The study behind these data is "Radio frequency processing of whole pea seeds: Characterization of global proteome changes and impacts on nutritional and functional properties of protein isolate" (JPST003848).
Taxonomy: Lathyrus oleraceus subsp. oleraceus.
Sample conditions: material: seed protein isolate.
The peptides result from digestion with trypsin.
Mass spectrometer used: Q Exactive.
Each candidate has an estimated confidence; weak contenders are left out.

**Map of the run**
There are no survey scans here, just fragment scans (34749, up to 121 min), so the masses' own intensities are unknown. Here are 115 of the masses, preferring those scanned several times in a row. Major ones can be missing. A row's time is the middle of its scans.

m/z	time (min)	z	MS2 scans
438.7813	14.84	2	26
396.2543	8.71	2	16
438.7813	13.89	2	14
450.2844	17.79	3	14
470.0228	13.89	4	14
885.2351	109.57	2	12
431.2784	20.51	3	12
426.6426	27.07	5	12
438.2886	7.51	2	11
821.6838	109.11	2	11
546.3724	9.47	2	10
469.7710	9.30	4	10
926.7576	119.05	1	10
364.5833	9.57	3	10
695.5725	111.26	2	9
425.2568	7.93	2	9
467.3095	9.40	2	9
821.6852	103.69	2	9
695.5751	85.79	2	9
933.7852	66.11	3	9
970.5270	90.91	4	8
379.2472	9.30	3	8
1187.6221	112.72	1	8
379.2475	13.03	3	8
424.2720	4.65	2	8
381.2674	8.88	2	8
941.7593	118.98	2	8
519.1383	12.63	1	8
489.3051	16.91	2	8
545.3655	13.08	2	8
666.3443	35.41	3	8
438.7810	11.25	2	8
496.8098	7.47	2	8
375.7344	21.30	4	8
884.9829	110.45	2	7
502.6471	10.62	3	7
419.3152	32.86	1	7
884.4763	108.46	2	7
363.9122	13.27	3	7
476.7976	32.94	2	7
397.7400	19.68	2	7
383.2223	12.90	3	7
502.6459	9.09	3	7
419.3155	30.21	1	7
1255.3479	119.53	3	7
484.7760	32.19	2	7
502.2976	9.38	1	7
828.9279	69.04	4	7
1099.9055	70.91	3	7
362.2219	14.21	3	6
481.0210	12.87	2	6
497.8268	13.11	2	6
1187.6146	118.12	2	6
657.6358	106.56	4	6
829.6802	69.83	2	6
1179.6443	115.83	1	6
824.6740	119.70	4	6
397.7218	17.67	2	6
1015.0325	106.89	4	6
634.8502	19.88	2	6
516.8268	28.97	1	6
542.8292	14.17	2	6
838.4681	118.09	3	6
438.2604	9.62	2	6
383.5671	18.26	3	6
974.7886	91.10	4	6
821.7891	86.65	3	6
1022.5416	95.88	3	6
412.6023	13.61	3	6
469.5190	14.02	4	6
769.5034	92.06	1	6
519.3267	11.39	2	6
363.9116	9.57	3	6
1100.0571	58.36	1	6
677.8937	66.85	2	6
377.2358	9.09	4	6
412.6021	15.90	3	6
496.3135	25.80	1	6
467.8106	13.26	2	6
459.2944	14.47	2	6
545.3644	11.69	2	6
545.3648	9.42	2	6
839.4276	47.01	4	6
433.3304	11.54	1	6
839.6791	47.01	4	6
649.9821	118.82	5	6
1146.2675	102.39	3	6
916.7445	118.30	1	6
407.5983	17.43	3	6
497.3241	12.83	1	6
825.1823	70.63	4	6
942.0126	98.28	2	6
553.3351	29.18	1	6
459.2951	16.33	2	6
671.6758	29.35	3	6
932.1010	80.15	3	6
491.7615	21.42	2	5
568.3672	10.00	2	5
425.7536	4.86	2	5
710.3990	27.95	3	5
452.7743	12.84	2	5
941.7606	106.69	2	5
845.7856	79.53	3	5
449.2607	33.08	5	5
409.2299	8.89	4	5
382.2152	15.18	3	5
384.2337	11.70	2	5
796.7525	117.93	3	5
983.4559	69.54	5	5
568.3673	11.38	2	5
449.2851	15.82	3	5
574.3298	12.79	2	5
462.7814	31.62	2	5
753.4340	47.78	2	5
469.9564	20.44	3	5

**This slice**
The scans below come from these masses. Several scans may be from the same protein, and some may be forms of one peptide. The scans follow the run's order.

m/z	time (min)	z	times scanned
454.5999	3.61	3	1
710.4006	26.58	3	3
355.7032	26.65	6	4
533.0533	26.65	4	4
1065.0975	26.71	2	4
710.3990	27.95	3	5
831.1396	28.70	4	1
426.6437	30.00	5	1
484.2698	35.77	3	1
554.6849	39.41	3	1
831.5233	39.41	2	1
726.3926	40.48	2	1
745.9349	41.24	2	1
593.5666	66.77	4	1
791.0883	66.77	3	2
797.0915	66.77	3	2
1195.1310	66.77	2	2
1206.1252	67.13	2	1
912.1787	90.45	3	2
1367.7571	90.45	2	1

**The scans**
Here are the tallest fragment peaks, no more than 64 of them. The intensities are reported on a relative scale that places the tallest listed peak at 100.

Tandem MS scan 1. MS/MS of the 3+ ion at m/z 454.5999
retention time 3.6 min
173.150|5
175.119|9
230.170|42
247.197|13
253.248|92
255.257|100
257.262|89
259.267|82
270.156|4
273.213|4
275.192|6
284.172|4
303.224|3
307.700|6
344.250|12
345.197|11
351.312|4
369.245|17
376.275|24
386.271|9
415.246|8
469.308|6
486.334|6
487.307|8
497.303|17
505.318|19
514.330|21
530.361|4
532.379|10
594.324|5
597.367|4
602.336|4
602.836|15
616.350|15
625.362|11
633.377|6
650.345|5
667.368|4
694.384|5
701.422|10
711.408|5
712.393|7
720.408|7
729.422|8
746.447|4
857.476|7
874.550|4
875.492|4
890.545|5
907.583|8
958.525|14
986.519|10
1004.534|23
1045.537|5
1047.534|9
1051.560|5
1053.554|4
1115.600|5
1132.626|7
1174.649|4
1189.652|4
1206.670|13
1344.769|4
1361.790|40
Potential peptides:
- (tmt)-RQQSQEK(tmt) (high, 99%)
Source protein: Cupin type-1 domain-containing protein (KIW84_050650, A0A9D5AEW2)
Identified fragments: 230.170 = cleaved tag, 376.275 = y1, 386.271 = b1, 486.334 = a2, 487.307 = y2-H2O, 497.303 = b2-NH3, 505.318 = y2, 514.330 = b2, 616.350 = y3-NH3, 625.362 = b3-NH3, 633.377 = y3, 701.422 = a4, 711.408 = b4-H2O, 712.393 = b4-NH3, 720.408 = y4, 729.422 = b4, 857.476 = b5, 958.525 = a6, 986.519 = b6, 1361.790 = parent

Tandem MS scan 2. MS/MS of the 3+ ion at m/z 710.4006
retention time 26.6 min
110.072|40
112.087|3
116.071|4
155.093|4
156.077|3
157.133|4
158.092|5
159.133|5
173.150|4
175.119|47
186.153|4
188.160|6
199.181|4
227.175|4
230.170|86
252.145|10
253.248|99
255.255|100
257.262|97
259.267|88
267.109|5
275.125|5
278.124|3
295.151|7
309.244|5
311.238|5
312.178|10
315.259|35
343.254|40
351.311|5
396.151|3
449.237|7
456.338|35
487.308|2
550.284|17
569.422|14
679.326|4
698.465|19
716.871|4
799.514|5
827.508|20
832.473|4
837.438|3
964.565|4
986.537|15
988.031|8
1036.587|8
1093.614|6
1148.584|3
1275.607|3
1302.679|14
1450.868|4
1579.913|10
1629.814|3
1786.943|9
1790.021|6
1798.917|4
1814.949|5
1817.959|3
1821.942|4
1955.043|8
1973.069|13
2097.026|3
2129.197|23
Potential peptides:
- (tmt)-ILLEEHEK(tmt)ETHHR (high, 99%)
Source protein: Cupin type-1 domain-containing protein (KIW84_050650, A0A9D5AEW2)
Identified fragments: 110.072 = H immonium, 112.087 = R-NH3 immonium, 158.092 = y1-NH3, 175.119 = y1, 230.170 = cleaved tag, 295.151 = y2-NH3, 312.178 = y2, 315.259 = a1, 343.254 = b1, 396.151 = EEH internal, 449.237 = y3, 456.338 = b2, 550.284 = y4, 569.422 = b3, 679.326 = y5, 698.465 = b4, 799.514 = a5, 827.508 = b5, 832.473 = b10-NH3(2+), 837.438 = y11(2+), 964.565 = b6, 1036.587 = y6, 1093.614 = b7, 1302.679 = y8, 1450.868 = b8, 1579.913 = b9, 1786.943 = y12, 2129.197 = parent

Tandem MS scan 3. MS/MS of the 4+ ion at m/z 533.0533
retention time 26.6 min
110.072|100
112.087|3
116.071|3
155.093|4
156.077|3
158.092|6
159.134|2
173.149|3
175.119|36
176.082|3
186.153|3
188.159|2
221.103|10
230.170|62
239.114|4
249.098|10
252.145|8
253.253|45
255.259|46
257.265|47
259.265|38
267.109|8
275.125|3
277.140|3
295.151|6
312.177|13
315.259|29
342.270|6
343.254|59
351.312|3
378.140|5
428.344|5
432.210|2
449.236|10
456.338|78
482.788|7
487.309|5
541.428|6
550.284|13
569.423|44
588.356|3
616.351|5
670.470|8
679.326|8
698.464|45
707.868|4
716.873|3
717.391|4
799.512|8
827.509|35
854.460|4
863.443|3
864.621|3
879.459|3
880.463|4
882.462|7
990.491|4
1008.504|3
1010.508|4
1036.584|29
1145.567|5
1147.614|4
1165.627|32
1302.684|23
The same neutral mass as scan 2, in a different charge state and at about the same time. Shared peaks include that scan's b5, y1, y2, y3, y4, y5, y6 and y8.
Potential peptides:
- (tmt)-ILLEEHEK(tmt)ETHHR (high, 99%)
Source protein: Cupin type-1 domain-containing protein (KIW84_050650, A0A9D5AEW2)
Identified fragments: 110.072 = H immonium, 112.087 = R-NH3 immonium, 158.092 = y1-NH3, 175.119 = y1, 221.103 = TH-H2O internal, 230.170 = cleaved tag, 239.114 = TH internal, 249.098 = EH-H2O internal, 267.109 = EH internal, 275.125 = HH internal, 295.151 = y2-NH3, 312.177 = y2, 315.259 = a1, 343.254 = b1, 428.344 = a2, 432.210 = y3-NH3, 449.236 = y3, 456.338 = b2, 482.788 = b6(2+), 487.309 = EK(tmt) internal, 541.428 = a3, 550.284 = y4, 569.423 = b3, 588.356 = K(tmt)ET internal, 616.351 = EK(tmt)E internal, 670.470 = a4, 679.326 = y5, 698.464 = b4, 799.512 = a5, 827.509 = b5, 1036.584 = y6, 1147.614 = y7-H2O, 1165.627 = y7, 1302.684 = y8

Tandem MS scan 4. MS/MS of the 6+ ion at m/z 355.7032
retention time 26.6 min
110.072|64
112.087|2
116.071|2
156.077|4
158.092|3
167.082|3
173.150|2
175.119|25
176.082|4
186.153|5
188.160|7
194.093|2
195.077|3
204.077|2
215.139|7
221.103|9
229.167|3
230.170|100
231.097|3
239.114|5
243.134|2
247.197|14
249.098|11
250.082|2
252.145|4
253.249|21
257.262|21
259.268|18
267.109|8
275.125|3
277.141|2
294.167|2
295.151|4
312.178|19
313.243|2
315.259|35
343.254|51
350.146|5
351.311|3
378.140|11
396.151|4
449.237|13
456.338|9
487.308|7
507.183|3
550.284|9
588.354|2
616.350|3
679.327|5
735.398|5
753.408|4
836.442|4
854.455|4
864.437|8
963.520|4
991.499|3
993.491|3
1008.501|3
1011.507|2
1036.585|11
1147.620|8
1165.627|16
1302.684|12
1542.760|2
Same neutral mass as scan 2, in a different charge state and at about the same time. Shared peaks include scan 2's b2, y1, y2, y3, y4, y5, y6 and y8.
Potential peptides:
- (tmt)-ILLEEHEK(tmt)ETHHR (high, 99%)
Source protein: Cupin type-1 domain-containing protein (KIW84_050650, A0A9D5AEW2)
Identified fragments: 110.072 = H immonium, 112.087 = R-NH3 immonium, 158.092 = y1-NH3, 175.119 = y1, 215.139 = LE-CO internal, 221.103 = TH-H2O internal, 230.170 = cleaved tag, 231.097 = ET internal, 239.114 = TH internal, 243.134 = LE internal, 249.098 = EH-H2O internal, 267.109 = EH internal, 275.125 = HH internal, 294.167 = y2-H2O, 295.151 = y2-NH3, 312.178 = y2, 315.259 = a1, 343.254 = b1, 378.140 = EEH-H2O internal, 396.151 = EEH internal, 449.237 = y3, 456.338 = b2, 487.308 = EK(tmt) internal, 550.284 = y4, 588.354 = K(tmt)ET internal, 616.350 = EK(tmt)E internal, 679.327 = y5, 753.408 = EHEK(tmt) internal, 1036.585 = y6, 1147.620 = y7-H2O, 1165.627 = y7, 1302.684 = y8, 1542.760 = y10-H2O

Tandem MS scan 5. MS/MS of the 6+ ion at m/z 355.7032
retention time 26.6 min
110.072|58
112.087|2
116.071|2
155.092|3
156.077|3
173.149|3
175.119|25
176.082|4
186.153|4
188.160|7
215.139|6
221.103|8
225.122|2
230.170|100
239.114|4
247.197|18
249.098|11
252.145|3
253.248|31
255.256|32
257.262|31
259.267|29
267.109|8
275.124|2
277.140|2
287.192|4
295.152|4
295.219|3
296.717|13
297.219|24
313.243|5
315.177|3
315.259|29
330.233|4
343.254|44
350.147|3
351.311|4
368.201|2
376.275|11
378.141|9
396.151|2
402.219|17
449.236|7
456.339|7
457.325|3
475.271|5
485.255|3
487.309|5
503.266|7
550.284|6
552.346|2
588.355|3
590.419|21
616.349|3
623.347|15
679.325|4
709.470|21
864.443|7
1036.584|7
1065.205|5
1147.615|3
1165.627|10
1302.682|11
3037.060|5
The same precursor as scan 4 and at about the same time. Recurring here: scan 4's b2, y1, y3, y4, y5, y6, y7 and y8.
Potential peptides:
- (tmt)-ILLEEHEK(tmt)ETHHR (high, 99%)
Source protein: Cupin type-1 domain-containing protein (KIW84_050650, A0A9D5AEW2)
Identified fragments: 110.072 = H immonium, 112.087 = R-NH3 immonium, 175.119 = y1, 225.122 = y3(2+), 230.170 = cleaved tag, 295.152 = y2-NH3, 315.259 = a1, 343.254 = b1, 378.141 = EEH-H2O internal, 396.151 = EEH internal, 449.236 = y3, 456.339 = b2, 550.284 = y4, 588.355 = K(tmt)ET internal, 616.349 = EK(tmt)E internal, 679.325 = y5, 1036.584 = y6, 1147.615 = y7-H2O, 1165.627 = y7, 1302.682 = y8

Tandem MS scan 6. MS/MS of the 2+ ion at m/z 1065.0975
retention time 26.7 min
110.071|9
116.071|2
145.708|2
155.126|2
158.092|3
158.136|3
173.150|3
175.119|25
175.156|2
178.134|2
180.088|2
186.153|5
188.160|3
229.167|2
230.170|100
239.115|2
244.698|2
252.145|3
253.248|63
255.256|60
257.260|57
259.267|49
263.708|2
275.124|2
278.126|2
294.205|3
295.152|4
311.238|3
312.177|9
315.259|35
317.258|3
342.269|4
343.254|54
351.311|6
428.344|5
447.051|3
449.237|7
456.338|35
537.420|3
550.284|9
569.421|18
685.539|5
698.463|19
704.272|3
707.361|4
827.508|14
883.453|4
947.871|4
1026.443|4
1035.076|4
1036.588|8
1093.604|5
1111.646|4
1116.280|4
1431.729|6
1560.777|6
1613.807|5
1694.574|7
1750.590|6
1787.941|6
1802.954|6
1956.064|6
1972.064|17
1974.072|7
The same neutral mass as scan 2, at another charge and at about the same time. Shared peaks include that scan's b4, b5, b7, y1, y2, y3, y4 and y6.
Potential peptides:
- (tmt)-ILLEEHEK(tmt)ETHHR (high, 99%)
Source protein: Cupin type-1 domain-containing protein (KIW84_050650, A0A9D5AEW2)
Identified fragments: 110.071 = H immonium, 158.092 = y1-NH3, 175.119 = y1, 230.170 = cleaved tag, 295.152 = y2-NH3, 312.177 = y2, 315.259 = a1, 343.254 = b1, 428.344 = a2, 449.237 = y3, 456.338 = b2, 550.284 = y4, 569.421 = b3, 698.463 = b4, 707.361 = y9-H2O(2+), 827.508 = b5, 1036.588 = y6, 1093.604 = b7, 1431.729 = y9, 1560.777 = y10

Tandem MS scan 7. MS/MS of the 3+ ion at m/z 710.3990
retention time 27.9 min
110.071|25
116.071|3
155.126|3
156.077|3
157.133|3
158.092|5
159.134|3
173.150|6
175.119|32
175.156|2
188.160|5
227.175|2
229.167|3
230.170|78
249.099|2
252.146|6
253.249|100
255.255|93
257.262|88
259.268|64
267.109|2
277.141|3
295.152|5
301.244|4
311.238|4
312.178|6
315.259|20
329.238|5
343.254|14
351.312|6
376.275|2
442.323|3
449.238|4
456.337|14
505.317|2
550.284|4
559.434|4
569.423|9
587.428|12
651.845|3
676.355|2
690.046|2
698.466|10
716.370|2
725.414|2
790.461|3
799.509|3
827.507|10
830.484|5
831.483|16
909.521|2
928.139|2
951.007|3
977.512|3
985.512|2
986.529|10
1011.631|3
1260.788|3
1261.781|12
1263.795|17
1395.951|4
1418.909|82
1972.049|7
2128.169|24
Same neutral mass as scan 4, at another charge. Recurring here: that scan's b1, b2, y1, y2, y3 and y4.
Potential peptides:
- (tmt)-ILLEEHEK(tmt)ETHHR (high, 99%)
Source protein: Cupin type-1 domain-containing protein (KIW84_050650, A0A9D5AEW2)
Identified fragments: 110.071 = H immonium, 158.092 = y1-NH3, 175.119 = y1, 230.170 = cleaved tag, 295.152 = y2-NH3, 312.178 = y2, 315.259 = a1, 343.254 = b1, 449.238 = y3, 456.337 = b2, 550.284 = y4, 569.423 = b3, 651.845 = y8(2+), 698.466 = b4, 716.370 = y9(2+), 790.461 = b9(2+), 799.509 = a5, 827.507 = b5

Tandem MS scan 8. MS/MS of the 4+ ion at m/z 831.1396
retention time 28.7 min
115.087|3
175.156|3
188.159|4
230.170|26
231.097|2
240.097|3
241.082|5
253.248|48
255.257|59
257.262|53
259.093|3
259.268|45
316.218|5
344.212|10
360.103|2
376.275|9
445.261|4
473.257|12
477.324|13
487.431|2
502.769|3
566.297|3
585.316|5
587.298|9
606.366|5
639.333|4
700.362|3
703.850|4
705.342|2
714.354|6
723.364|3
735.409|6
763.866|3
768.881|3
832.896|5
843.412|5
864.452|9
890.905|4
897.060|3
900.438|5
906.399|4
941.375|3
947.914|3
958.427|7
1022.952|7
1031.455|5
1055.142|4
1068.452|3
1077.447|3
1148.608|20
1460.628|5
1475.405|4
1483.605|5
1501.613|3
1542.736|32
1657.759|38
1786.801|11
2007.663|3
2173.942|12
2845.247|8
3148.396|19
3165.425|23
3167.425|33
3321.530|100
Potential peptides:
- (tmt)-NENQQGLREEDDEEEEQREEETK(tmt) (high, 99%)
Source protein: Cupin type-1 domain-containing protein (KIW84_050650, A0A9D5AEW2)
Identified fragments: 230.170 = cleaved tag, 316.218 = a1, 344.212 = b1, 360.103 = EDD internal, 376.275 = y1, 445.261 = a2, 473.257 = b2, 477.324 = y2, 566.297 = y7-NH3(2+), 585.316 = b8(2+), 587.298 = b3, 606.366 = y3, 639.333 = y8(2+), 703.850 = y9(2+), 705.342 = b10-H2O(2+), 714.354 = b10(2+), 735.409 = y4, 832.896 = y11(2+), 843.412 = b5, 864.452 = y5, 900.438 = b6, 947.914 = y13(2+), 958.427 = b14(2+), 1022.952 = b15(2+), 1068.452 = y15-NH3(2+), 1148.608 = y7, 1542.736 = b11, 1657.759 = b12, 1786.801 = b13, 2173.942 = b16, 2845.247 = b21, 3321.530 = parent

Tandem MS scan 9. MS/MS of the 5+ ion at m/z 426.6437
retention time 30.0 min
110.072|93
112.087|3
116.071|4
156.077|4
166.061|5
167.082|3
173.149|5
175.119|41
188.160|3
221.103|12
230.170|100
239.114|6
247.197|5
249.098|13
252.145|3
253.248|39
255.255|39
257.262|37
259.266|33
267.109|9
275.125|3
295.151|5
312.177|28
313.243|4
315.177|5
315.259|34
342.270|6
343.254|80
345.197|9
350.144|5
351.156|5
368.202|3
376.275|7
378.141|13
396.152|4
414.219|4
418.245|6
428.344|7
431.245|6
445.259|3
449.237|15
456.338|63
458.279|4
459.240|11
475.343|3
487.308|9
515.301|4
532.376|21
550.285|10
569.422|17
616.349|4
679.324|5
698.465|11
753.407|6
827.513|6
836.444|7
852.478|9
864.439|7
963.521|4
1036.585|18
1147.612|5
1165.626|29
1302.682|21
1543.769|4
Same neutral mass as scan 6, at another charge, but 3 min later. Recurring here: scan 6's b3, b4, b5, y1, y2, y3, y4 and y6.
Potential peptides:
- (tmt)-ILLEEHEK(tmt)ETHHR (high, 99%)
Source protein: Cupin type-1 domain-containing protein (KIW84_050650, A0A9D5AEW2)
Identified fragments: 110.072 = H immonium, 112.087 = R-NH3 immonium, 175.119 = y1, 221.103 = TH-H2O internal, 230.170 = cleaved tag, 239.114 = TH internal, 249.098 = EH-H2O internal, 267.109 = EH internal, 275.125 = HH internal, 295.151 = y2-NH3, 312.177 = y2, 315.259 = a1, 343.254 = b1, 378.141 = EEH-H2O internal, 396.152 = EEH internal, 428.344 = a2, 449.237 = y3, 456.338 = b2, 487.308 = EK(tmt) internal, 550.285 = y4, 569.422 = b3, 616.349 = EK(tmt)E internal, 679.324 = y5, 698.465 = b4, 753.407 = EHEK(tmt) internal, 827.513 = b5, 1036.585 = y6, 1147.612 = y7-H2O, 1165.626 = y7, 1302.682 = y8

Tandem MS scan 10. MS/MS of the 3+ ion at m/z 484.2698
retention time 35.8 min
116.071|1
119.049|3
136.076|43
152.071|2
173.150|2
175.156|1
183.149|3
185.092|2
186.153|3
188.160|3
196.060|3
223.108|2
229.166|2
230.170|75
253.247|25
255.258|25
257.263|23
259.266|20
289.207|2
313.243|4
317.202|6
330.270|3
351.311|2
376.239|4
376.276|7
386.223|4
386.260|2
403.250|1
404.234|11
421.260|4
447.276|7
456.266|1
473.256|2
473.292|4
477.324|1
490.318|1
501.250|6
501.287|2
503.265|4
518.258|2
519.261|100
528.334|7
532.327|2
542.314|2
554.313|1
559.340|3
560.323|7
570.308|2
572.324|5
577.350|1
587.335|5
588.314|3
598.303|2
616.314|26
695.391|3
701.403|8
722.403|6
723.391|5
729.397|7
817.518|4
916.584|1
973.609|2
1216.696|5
Potential peptides:
- (tmt)-SSDPIYS(-h2o)NK(tmt) (medium, 70%)
Source protein: Cupin type-1 domain-containing protein (KIW84_050650, A0A9D5AEW2), if the peptide is right
Identified fragments: 136.076 = Y immonium, 230.170 = cleaved tag, 289.207 = a1, 317.202 = b1, 376.239 = a2, 376.276 = y1, 386.223 = b2-H2O, 404.234 = b2, 473.292 = y2-NH3, 490.318 = y2, 501.250 = b3-H2O, 519.261 = b3, 542.314 = y3-NH3, 559.340 = y3, 588.314 = a4, 598.303 = b4-H2O, 616.314 = b4, 701.403 = a5, 722.403 = y4, 729.397 = b5

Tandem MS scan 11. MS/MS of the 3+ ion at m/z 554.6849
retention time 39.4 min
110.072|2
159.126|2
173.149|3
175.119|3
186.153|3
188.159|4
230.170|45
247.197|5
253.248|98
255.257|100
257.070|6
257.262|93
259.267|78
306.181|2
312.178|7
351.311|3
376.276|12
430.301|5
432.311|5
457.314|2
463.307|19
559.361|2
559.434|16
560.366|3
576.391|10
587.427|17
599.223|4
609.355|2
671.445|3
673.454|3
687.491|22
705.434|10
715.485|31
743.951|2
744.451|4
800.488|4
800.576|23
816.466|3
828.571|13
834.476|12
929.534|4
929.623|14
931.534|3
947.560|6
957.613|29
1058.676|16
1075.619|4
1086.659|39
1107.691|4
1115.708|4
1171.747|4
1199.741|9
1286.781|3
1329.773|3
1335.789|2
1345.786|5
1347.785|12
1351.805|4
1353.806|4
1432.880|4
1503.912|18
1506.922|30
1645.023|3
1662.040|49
Potential peptides:
- (tmt)-K(tmt)QIEELSK(tmt) (high, 99%)
Source protein: Cupin type-1 domain-containing protein (KIW84_050650, A0A9D5AEW2)
Identified fragments: 230.170 = cleaved tag, 376.276 = y1, 463.307 = y2, 559.361 = y3-NH3, 559.434 = a1, 576.391 = y3, 587.427 = b1, 687.491 = a2, 705.434 = y4, 715.485 = b2, 800.576 = a3, 816.466 = y5-H2O, 828.571 = b3, 834.476 = y5, 929.623 = a4, 947.560 = y6, 957.613 = b4, 1075.619 = y7, 1086.659 = b5, 1171.747 = a6, 1199.741 = b6, 1286.781 = b7, 1662.040 = parent

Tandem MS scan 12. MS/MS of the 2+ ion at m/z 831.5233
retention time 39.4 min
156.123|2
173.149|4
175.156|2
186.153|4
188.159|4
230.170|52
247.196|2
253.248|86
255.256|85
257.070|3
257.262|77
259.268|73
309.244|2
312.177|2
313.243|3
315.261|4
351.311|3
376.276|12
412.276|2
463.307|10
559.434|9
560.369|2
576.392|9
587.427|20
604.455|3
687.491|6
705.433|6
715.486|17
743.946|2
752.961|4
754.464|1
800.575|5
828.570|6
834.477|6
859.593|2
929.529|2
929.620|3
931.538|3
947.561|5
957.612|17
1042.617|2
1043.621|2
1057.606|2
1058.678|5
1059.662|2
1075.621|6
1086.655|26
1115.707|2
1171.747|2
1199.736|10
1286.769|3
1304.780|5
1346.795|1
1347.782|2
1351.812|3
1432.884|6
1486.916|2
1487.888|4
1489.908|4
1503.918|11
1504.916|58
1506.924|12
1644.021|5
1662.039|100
Same neutral mass as scan 11, at another charge and at about the same time. The peaks in common include that scan's b7, y1, y2, y3, y4, y5, y6 and y7.
Potential peptides:
- (tmt)-K(tmt)QIEELSK(tmt) (high, 99%)
Source protein: Cupin type-1 domain-containing protein (KIW84_050650, A0A9D5AEW2)
Identified fragments: 230.170 = cleaved tag, 376.276 = y1, 463.307 = y2, 559.434 = a1, 576.392 = y3, 587.427 = b1, 687.491 = a2, 705.433 = y4, 715.486 = b2, 800.575 = a3, 828.570 = b3, 834.477 = y5, 929.620 = a4, 947.561 = y6, 957.612 = b4, 1057.606 = y7-H2O, 1075.621 = y7, 1086.655 = b5, 1171.747 = a6, 1199.736 = b6, 1286.769 = b7, 1662.039 = parent

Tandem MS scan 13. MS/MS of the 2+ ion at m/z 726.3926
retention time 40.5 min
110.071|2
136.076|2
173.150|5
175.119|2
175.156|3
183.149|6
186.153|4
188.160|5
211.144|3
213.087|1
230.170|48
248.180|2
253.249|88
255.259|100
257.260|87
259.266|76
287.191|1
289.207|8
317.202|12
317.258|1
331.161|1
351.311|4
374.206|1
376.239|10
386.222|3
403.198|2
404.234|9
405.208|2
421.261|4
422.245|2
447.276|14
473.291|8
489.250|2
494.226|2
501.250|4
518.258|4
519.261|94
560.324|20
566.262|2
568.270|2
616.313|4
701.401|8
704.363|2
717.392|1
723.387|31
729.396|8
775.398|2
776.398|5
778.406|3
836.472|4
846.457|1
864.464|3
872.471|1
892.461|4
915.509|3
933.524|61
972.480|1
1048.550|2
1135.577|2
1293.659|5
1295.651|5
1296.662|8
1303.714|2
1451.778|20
Potential peptides:
- (tmt)-SSDPIYSN(-nh3)K(tmt) (medium, 75%)
Source protein: Cupin type-1 domain-containing protein (KIW84_050650, A0A9D5AEW2), if the peptide is right
Identified fragments: 136.076 = Y immonium, 230.170 = cleaved tag, 289.207 = a1, 317.202 = b1, 374.206 = PIY internal, 376.239 = a2, 386.222 = b2-H2O, 404.234 = b2, 473.291 = y2, 501.250 = b3-H2O, 519.261 = b3, 560.324 = y3, 616.313 = b4, 701.401 = a5, 717.392 = parent-H2O(2+), 723.387 = y4, 729.396 = b5, 836.472 = y5, 864.464 = a6, 892.461 = b6, 915.509 = y6-H2O, 933.524 = y6, 1048.550 = y7, 1135.577 = y8, 1451.778 = parent

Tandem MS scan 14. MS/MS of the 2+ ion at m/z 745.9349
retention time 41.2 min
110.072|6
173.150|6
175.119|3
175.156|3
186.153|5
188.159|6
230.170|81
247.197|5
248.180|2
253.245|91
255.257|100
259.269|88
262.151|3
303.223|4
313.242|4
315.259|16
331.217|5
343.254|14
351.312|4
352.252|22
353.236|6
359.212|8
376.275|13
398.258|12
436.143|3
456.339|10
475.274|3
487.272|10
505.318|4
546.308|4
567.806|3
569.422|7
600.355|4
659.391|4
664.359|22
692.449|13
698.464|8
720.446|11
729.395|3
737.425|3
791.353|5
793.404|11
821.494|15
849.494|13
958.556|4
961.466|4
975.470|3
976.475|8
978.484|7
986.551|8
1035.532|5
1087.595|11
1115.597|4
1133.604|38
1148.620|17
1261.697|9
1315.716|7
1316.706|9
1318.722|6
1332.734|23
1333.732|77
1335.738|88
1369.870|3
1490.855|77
Potential peptides:
- (tmt)-ILLEEHEK(tmt) with a sodium ion in place of a proton (+21.982 Da) (unlocalised) (low, 40%)
Source protein: Cupin type-1 domain-containing protein (KIW84_050650, A0A9D5AEW2), if the peptide is right
Identified fragments: 110.072 = H immonium, 230.170 = cleaved tag, 315.259 = a1, 343.254 = b1, 376.275 = y1, 456.339 = b2, 505.318 = y2, 569.422 = b3, 698.464 = b4, 737.425 = parent-NH3(2+), 793.404 = y4, 821.494 = a5, 849.494 = b5, 958.556 = a6, 986.551 = b6, 1035.532 = y6, 1087.595 = a7, 1115.597 = b7, 1148.620 = y7, 1490.855 = parent

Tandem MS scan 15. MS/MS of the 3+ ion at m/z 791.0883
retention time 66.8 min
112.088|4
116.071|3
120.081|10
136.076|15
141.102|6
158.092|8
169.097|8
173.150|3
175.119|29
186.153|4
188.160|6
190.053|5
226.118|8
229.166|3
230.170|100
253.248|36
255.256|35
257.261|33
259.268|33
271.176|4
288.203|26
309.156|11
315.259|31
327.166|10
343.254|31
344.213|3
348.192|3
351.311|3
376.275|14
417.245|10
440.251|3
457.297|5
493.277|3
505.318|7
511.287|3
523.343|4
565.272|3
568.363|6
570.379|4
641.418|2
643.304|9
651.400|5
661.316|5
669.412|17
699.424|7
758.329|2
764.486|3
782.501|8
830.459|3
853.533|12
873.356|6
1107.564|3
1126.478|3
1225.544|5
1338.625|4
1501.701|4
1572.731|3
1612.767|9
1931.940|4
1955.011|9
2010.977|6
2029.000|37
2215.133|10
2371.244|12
Potential peptides:
- (tmt)-LPAGTIAYLVNRDD(-h2o)EDELR (medium, 65%)
- (tmt)-LPAGTIAYLVNRD(-h2o)DEDELR (very low, 15%)
- (tmt)-LPAGTIAYLVNRDDED(-h2o)ELR (very low, 5%)
These differ only in where the modification sits.
Source protein: Cupin type-1 domain-containing protein (KIW84_050650, A0A9D5AEW2)
Identified fragments (best match): 112.088 = R-NH3 immonium, 136.076 = Y immonium, 141.102 = PA-CO internal, 158.092 = y1-NH3, 169.097 = PA internal, 175.119 = y1, 226.118 = PAG internal, 230.170 = cleaved tag, 271.176 = y2-NH3, 288.203 = y2, 315.259 = a1, 327.166 = PAGT internal, 343.254 = b1, 348.192 = IAY internal, 417.245 = y3, 440.251 = PAGTI internal, 511.287 = PAGTIA internal, 568.363 = b4, 641.418 = a5, 643.304 = y5-H2O, 651.400 = b5-H2O, 661.316 = y5, 669.412 = b5, 758.329 = y6, 764.486 = b6-H2O, 782.501 = b6, 853.533 = b7, 873.356 = y7, 1126.478 = y9-NH3, 1225.544 = y10-NH3, 1338.625 = y11-NH3, 1501.701 = y12-NH3, 1572.731 = y13-NH3, 1931.940 = y17, 1955.011 = b16, 2010.977 = y18-H2O, 2029.000 = y18, 2371.244 = parent

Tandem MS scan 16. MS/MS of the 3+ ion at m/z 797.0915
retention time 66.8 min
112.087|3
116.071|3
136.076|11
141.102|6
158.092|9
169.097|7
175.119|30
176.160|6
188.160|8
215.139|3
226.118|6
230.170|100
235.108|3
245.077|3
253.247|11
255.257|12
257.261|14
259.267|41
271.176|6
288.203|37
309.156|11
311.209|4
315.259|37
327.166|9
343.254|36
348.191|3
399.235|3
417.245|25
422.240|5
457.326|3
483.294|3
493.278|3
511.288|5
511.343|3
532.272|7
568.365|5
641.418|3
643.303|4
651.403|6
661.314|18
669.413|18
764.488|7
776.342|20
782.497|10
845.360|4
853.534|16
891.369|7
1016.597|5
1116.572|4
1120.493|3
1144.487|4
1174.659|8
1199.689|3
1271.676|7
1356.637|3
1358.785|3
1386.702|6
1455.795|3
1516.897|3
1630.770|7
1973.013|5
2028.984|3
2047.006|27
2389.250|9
Potential peptides:
- (tmt)-LPAGTIAYLVNRDDEDELR (high, 99%)
Source protein: Cupin type-1 domain-containing protein (KIW84_050650, A0A9D5AEW2)
Identified fragments: 112.087 = R-NH3 immonium, 136.076 = Y immonium, 141.102 = PA-CO internal, 158.092 = y1-NH3, 169.097 = PA internal, 175.119 = y1, 215.139 = TI internal, 226.118 = PAG internal, 230.170 = cleaved tag, 235.108 = AY internal, 245.077 = DE internal, 271.176 = y2-NH3, 288.203 = y2, 315.259 = a1, 327.166 = PAGT internal, 343.254 = b1, 348.191 = IAY internal, 399.235 = y3-H2O, 417.245 = y3, 511.288 = PAGTIA internal, 511.343 = b3, 532.272 = y4, 568.365 = b4, 641.418 = a5, 643.303 = y5-H2O, 651.403 = b5-H2O, 661.314 = y5, 669.413 = b5, 764.488 = b6-H2O, 776.342 = y6, 782.497 = b6, 853.534 = b7, 891.369 = y7, 1016.597 = b8, 1144.487 = y9-NH3, 1356.637 = y11-NH3, 1973.013 = b16, 2028.984 = y18-H2O, 2047.006 = y18, 2389.250 = parent

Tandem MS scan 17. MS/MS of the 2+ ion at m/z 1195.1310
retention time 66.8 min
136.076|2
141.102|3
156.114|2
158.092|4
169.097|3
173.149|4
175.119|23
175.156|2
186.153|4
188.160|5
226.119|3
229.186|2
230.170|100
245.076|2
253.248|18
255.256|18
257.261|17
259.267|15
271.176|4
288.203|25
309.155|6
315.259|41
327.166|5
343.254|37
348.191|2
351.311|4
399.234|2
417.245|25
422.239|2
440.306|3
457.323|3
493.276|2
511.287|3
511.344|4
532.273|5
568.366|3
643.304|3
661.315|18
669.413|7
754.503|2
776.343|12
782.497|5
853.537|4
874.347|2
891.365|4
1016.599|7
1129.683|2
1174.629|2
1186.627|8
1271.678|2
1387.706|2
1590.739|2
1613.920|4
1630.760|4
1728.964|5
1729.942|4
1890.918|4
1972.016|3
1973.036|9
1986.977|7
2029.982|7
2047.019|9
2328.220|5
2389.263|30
The same neutral mass as scan 16, at another charge and at about the same time. Recurring here: scan 16's y1, y2, y3, y4, y5, y6, y7 and y18.
Potential peptides:
- (tmt)-LPAGTIAYLVNRDDEDELR (high, 99%)
Source protein: Cupin type-1 domain-containing protein (KIW84_050650, A0A9D5AEW2)
Identified fragments: 136.076 = Y immonium, 141.102 = PA-CO internal, 158.092 = y1-NH3, 169.097 = PA internal, 175.119 = y1, 226.119 = PAG internal, 230.170 = cleaved tag, 245.076 = DE internal, 271.176 = y2-NH3, 288.203 = y2, 315.259 = a1, 327.166 = PAGT internal, 343.254 = b1, 348.191 = IAY internal, 399.234 = y3-H2O, 417.245 = y3, 440.306 = b2, 511.287 = PAGTIA internal, 511.344 = b3, 532.273 = y4, 568.366 = b4, 643.304 = y5-H2O, 661.315 = y5, 669.413 = b5, 754.503 = a6, 776.343 = y6, 782.497 = b6, 853.537 = b7, 874.347 = y7-NH3, 891.365 = y7, 1016.599 = b8, 1129.683 = b9, 1186.627 = parent-NH3(2+), 1590.739 = y13-NH3, 1613.920 = b13, 2029.982 = y18-NH3, 2047.019 = y18, 2389.263 = parent

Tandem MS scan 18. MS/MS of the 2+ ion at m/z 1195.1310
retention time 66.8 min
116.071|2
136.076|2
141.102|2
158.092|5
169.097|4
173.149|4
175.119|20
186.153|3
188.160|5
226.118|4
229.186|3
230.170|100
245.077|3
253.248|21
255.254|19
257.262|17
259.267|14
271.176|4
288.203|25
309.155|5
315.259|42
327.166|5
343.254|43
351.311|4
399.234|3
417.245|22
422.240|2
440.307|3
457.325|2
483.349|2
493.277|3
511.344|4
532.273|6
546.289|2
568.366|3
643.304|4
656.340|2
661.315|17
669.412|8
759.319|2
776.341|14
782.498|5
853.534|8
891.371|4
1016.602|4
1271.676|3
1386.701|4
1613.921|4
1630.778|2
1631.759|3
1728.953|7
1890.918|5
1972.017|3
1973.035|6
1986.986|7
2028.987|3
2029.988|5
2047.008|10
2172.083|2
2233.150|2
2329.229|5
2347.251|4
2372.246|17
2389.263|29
Same precursor as scan 17 and at about the same time. The peaks in common include that scan's y1, y2, y3, y4, y5, y6, y7 and y18.
Potential peptides:
- (tmt)-LPAGTIAYLVNRDDEDELR (high, 99%)
Source protein: Cupin type-1 domain-containing protein (KIW84_050650, A0A9D5AEW2)
Identified fragments: 136.076 = Y immonium, 141.102 = PA-CO internal, 158.092 = y1-NH3, 169.097 = PA internal, 175.119 = y1, 226.118 = PAG internal, 230.170 = cleaved tag, 245.077 = DE internal, 271.176 = y2-NH3, 288.203 = y2, 315.259 = a1, 327.166 = PAGT internal, 343.254 = b1, 399.234 = y3-H2O, 417.245 = y3, 440.307 = b2, 483.349 = a3, 511.344 = b3, 532.273 = y4, 568.366 = b4, 643.304 = y5-H2O, 661.315 = y5, 669.412 = b5, 759.319 = y6-NH3, 776.341 = y6, 782.498 = b6, 853.534 = b7, 891.371 = y7, 1016.602 = b8, 1613.921 = b13, 1728.953 = b14, 2028.987 = y18-H2O, 2029.988 = y18-NH3, 2047.008 = y18, 2389.263 = parent

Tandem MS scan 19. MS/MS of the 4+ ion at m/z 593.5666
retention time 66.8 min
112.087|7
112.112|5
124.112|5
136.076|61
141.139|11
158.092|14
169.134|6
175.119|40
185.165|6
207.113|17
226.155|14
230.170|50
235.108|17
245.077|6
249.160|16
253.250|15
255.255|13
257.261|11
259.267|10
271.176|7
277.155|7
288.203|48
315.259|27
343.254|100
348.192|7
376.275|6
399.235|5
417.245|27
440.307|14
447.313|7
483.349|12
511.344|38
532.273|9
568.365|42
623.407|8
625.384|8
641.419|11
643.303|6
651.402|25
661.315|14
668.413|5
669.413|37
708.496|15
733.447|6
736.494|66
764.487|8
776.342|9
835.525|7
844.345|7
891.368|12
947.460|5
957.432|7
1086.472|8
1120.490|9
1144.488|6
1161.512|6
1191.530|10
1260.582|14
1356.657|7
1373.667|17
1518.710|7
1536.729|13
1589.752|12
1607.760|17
Potential peptides:
- (tmt)-LPAGT(-h2o)IAYLVNRDDEDELR (very low, 35%)
Source protein: Cupin type-1 domain-containing protein (KIW84_050650, A0A9D5AEW2), if the peptide is right
Identified fragments: 112.087 = R-NH3 immonium, 136.076 = Y immonium, 158.092 = y1-NH3, 175.119 = y1, 207.113 = AY-CO internal, 230.170 = cleaved tag, 235.108 = AY internal, 245.077 = DE internal, 249.160 = YL-CO internal, 271.176 = y2-NH3, 277.155 = YL internal, 288.203 = y2, 315.259 = a1, 343.254 = b1, 348.192 = IAY internal, 399.235 = y3-H2O, 417.245 = y3, 440.307 = b2, 483.349 = a3, 511.344 = b3, 532.273 = y4, 568.365 = b4, 623.407 = a5, 643.303 = y5-H2O, 651.402 = b5, 661.315 = y5, 736.494 = a6, 764.487 = b6, 776.342 = y6, 835.525 = b7, 891.368 = y7, 1144.488 = y9-NH3, 1161.512 = y9, 1260.582 = y10, 1373.667 = y11, 1518.710 = y12-H2O, 1536.729 = y12, 1589.752 = y13-H2O, 1607.760 = y13

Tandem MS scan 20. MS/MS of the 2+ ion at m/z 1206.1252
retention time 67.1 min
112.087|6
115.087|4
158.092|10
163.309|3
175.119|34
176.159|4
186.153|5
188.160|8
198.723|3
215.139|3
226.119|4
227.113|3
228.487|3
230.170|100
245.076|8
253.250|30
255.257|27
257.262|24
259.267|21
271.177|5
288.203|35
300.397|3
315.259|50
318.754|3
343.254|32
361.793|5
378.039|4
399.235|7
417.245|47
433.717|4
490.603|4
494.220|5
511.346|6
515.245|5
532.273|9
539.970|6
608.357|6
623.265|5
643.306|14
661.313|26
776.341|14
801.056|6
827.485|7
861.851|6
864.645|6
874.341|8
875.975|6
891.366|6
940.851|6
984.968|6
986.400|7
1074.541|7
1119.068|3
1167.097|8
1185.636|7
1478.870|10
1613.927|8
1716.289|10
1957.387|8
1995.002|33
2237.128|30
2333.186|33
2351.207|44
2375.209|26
Potential peptides:
- (tmt)-LPAGTIAYLVNRDDEDELR with a sodium ion in place of a proton (+21.982 Da) (unlocalised) (low, 40%)
Source protein: Cupin type-1 domain-containing protein (KIW84_050650, A0A9D5AEW2), if the peptide is right
Identified fragments: 112.087 = R-NH3 immonium, 158.092 = y1-NH3, 175.119 = y1, 215.139 = TI internal, 226.119 = PAG internal, 230.170 = cleaved tag, 245.076 = DE internal, 271.177 = y2-NH3, 288.203 = y2, 315.259 = a1, 343.254 = b1, 399.235 = y3-H2O, 417.245 = y3, 511.346 = b3, 515.245 = y4-NH3, 532.273 = y4, 643.306 = y5-H2O, 661.313 = y5, 776.341 = y6, 875.975 = b14(2+), 1119.068 = b18(2+), 1995.002 = b16, 2237.128 = b18

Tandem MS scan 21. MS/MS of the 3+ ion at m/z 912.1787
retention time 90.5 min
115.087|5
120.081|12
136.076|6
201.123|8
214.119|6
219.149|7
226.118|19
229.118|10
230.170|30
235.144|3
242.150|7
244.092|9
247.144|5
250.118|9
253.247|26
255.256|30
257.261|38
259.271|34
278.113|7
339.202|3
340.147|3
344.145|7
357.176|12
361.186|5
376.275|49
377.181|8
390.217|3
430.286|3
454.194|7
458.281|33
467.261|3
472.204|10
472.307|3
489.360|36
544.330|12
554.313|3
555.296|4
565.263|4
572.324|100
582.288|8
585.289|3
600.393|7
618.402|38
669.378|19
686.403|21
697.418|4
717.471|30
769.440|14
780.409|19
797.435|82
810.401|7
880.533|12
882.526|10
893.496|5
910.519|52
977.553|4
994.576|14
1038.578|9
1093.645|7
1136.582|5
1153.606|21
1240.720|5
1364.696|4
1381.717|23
Potential peptides:
- (tmt)-K(succ)NPQLQDLDIFVNYVEIK(tmt) (fairly high, 90%)
Source protein: Cupin type-1 domain-containing protein (KIW84_050650, A0A9D5AEW2)
Identified fragments: 120.081 = F immonium, 136.076 = Y immonium, 201.123 = DL-CO internal, 214.119 = VN internal, 219.149 = FV-CO internal, 226.118 = PQ internal, 229.118 = DL internal, 230.170 = cleaved tag, 242.150 = QL internal, 244.092 = QD internal, 247.144 = FV internal, 250.118 = NY-CO internal, 278.113 = NY internal, 339.202 = PQL internal, 344.145 = DLD internal, 357.176 = LQD internal, 361.186 = FVN internal, 376.275 = y1, 377.181 = VNY internal, 390.217 = b4-H2O(2+), 430.286 = a1, 458.281 = b1, 467.261 = PQLQ internal, 472.204 = QDLD internal, 489.360 = y2, 544.330 = a2, 554.313 = b2-H2O, 555.296 = b2-NH3, 572.324 = b2, 582.288 = PQLQD internal, 600.393 = y3-H2O, 618.402 = y3, 669.378 = b3, 717.471 = y4, 769.440 = a4, 780.409 = b4-NH3, 797.435 = b4, 880.533 = y5, 882.526 = a5, 893.496 = b5-NH3, 910.519 = b5, 977.553 = y6-NH3, 994.576 = y6, 1038.578 = b6, 1093.645 = y7, 1136.582 = b7-NH3, 1153.606 = b7, 1240.720 = y8, 1364.696 = b9-NH3, 1381.717 = b9

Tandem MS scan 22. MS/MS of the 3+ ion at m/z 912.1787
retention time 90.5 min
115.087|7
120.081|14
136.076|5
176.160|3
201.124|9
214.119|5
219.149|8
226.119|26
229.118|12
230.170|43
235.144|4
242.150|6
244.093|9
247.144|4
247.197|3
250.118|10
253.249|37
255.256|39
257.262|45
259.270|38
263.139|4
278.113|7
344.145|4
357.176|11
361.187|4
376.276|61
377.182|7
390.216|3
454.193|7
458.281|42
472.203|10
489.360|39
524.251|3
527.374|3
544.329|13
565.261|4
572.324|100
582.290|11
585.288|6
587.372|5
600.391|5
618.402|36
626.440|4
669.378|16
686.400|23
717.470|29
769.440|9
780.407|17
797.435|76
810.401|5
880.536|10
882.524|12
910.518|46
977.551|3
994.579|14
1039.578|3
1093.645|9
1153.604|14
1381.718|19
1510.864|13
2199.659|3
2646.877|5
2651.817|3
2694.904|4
The same precursor as scan 21 and at about the same time. Shared peaks include scan 21's b9, y1, y2, y3, y4, y5, y6 and y7.
Potential peptides:
- (tmt)-K(succ)NPQLQDLDIFVNYVEIK(tmt) (fairly high, 90%)
Source protein: Cupin type-1 domain-containing protein (KIW84_050650, A0A9D5AEW2)
Identified fragments: 120.081 = F immonium, 136.076 = Y immonium, 201.124 = DL-CO internal, 214.119 = VN internal, 219.149 = FV-CO internal, 226.119 = PQ internal, 229.118 = DL internal, 230.170 = cleaved tag, 235.144 = YV-CO internal, 242.150 = QL internal, 244.093 = QD internal, 247.144 = FV internal, 250.118 = NY-CO internal, 263.139 = YV internal, 278.113 = NY internal, 344.145 = DLD internal, 357.176 = LQD internal, 361.187 = FVN internal, 376.276 = y1, 377.182 = VNY internal, 390.216 = b4-H2O(2+), 458.281 = b1, 472.203 = QDLD internal, 489.360 = y2, 524.251 = FVNY internal, 544.329 = a2, 572.324 = b2, 582.290 = PQLQD internal, 600.391 = y3-H2O, 618.402 = y3, 669.378 = b3, 717.470 = y4, 769.440 = a4, 780.407 = b4-NH3, 797.435 = b4, 880.536 = y5, 882.524 = a5, 910.518 = b5, 977.551 = y6-NH3, 994.579 = y6, 1093.645 = y7, 1153.604 = b7, 1381.718 = b9

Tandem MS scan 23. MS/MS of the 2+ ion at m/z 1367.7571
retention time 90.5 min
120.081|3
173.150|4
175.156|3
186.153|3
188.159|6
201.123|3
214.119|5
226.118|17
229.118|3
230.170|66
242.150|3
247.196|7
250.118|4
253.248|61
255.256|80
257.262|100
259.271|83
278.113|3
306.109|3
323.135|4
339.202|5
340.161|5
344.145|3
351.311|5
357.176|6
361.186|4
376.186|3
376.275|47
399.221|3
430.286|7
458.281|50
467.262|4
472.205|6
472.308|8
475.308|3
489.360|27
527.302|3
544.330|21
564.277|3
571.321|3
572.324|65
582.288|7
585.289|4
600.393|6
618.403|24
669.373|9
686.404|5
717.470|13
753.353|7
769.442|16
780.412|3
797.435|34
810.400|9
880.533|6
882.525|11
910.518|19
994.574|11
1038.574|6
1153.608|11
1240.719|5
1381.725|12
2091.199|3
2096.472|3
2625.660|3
The same neutral mass as scan 21, in a different charge state and at about the same time. Shared peaks include that scan's b9, y1, y2, y3, y4, y5, y6 and y8.
Potential peptides:
- (tmt)-K(succ)NPQLQDLDIFVNYVEIK(tmt) (fairly high, 90%)
Source protein: Cupin type-1 domain-containing protein (KIW84_050650, A0A9D5AEW2)
Identified fragments: 120.081 = F immonium, 230.170 = cleaved tag, 339.202 = PQL internal, 340.161 = NPQ internal, 344.145 = DLD internal, 357.176 = LQD internal, 361.186 = FVN internal, 376.186 = DIF internal, 376.275 = y1, 430.286 = a1, 458.281 = b1, 467.262 = PQLQ internal, 472.205 = QDLD internal, 489.360 = y2, 544.330 = a2, 572.324 = b2, 582.288 = PQLQD internal, 600.393 = y3-H2O, 618.403 = y3, 669.373 = b3, 717.470 = y4, 769.442 = a4, 780.412 = b4-NH3, 797.435 = b4, 880.533 = y5, 882.525 = a5, 910.518 = b5, 994.574 = y6, 1038.574 = b6, 1153.608 = b7, 1240.719 = y8, 1381.725 = b9

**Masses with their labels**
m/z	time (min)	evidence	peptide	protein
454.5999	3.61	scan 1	(tmt)-RQQSQEK(tmt)	Cupin type-1 domain-containing protein (A0A9D5AEW2)
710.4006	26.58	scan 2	(tmt)-ILLEEHEK(tmt)ETHHR	Cupin type-1 domain-containing protein (A0A9D5AEW2)
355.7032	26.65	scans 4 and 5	(tmt)-ILLEEHEK(tmt)ETHHR	Cupin type-1 domain-containing protein (A0A9D5AEW2)
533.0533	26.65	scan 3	(tmt)-ILLEEHEK(tmt)ETHHR	Cupin type-1 domain-containing protein (A0A9D5AEW2)
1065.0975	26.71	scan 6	(tmt)-ILLEEHEK(tmt)ETHHR	Cupin type-1 domain-containing protein (A0A9D5AEW2)
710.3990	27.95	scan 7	(tmt)-ILLEEHEK(tmt)ETHHR	Cupin type-1 domain-containing protein (A0A9D5AEW2)
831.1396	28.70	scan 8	(tmt)-NENQQGLREEDDEEEEQREEETK(tmt)	Cupin type-1 domain-containing protein (A0A9D5AEW2)
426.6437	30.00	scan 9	(tmt)-ILLEEHEK(tmt)ETHHR	Cupin type-1 domain-containing protein (A0A9D5AEW2)
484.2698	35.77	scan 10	(tmt)-SSDPIYS(-h2o)NK(tmt) (uncertain)	Cupin type-1 domain-containing protein (A0A9D5AEW2), if the peptide is right
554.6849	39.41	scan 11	(tmt)-K(tmt)QIEELSK(tmt)	Cupin type-1 domain-containing protein (A0A9D5AEW2)
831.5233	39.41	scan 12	(tmt)-K(tmt)QIEELSK(tmt)	Cupin type-1 domain-containing protein (A0A9D5AEW2)
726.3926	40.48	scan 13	(tmt)-SSDPIYSN(-nh3)K(tmt) (uncertain)	Cupin type-1 domain-containing protein (A0A9D5AEW2), if the peptide is right
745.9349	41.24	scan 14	(tmt)-ILLEEHEK(tmt) plus a sodium ion in place of a proton (+21.982 Da), site not determined (only a guess)	Cupin type-1 domain-containing protein (A0A9D5AEW2), if the peptide is right
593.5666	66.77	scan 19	(tmt)-LPAGT(-h2o)IAYLVNRDDEDELR (only a guess)	Cupin type-1 domain-containing protein (A0A9D5AEW2), if the peptide is right
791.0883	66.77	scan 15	(tmt)-LPAGTIAYLVNRDD(-h2o)EDELR (site uncertain)	Cupin type-1 domain-containing protein (A0A9D5AEW2)
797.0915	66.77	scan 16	(tmt)-LPAGTIAYLVNRDDEDELR	Cupin type-1 domain-containing protein (A0A9D5AEW2)
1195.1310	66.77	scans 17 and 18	(tmt)-LPAGTIAYLVNRDDEDELR	Cupin type-1 domain-containing protein (A0A9D5AEW2)
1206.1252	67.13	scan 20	(tmt)-LPAGTIAYLVNRDDEDELR, carrying a sodium ion in place of a proton (+21.982 Da) at an undetermined site (only a guess)	Cupin type-1 domain-containing protein (A0A9D5AEW2), if the peptide is right
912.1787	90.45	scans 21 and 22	(tmt)-K(succ)NPQLQDLDIFVNYVEIK(tmt)	Cupin type-1 domain-containing protein (A0A9D5AEW2)
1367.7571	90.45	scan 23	(tmt)-K(succ)NPQLQDLDIFVNYVEIK(tmt)	Cupin type-1 domain-containing protein (A0A9D5AEW2)

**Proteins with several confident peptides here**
- Scans 1, 2, 3, 4, 5, 6, 7, 8, 9, 11, 12, 15, 16, 17, 18, 21, 22 and 23: 6 peptides of Cupin type-1 domain-containing protein (KIW84_050650, A0A9D5AEW2). These scans cover residues 127-145, 196-208, 215-221, 230-237, 277-294 and 327-349 of its 463 residues. Scans 10, 13, 14, 19 and 20 may belong here too.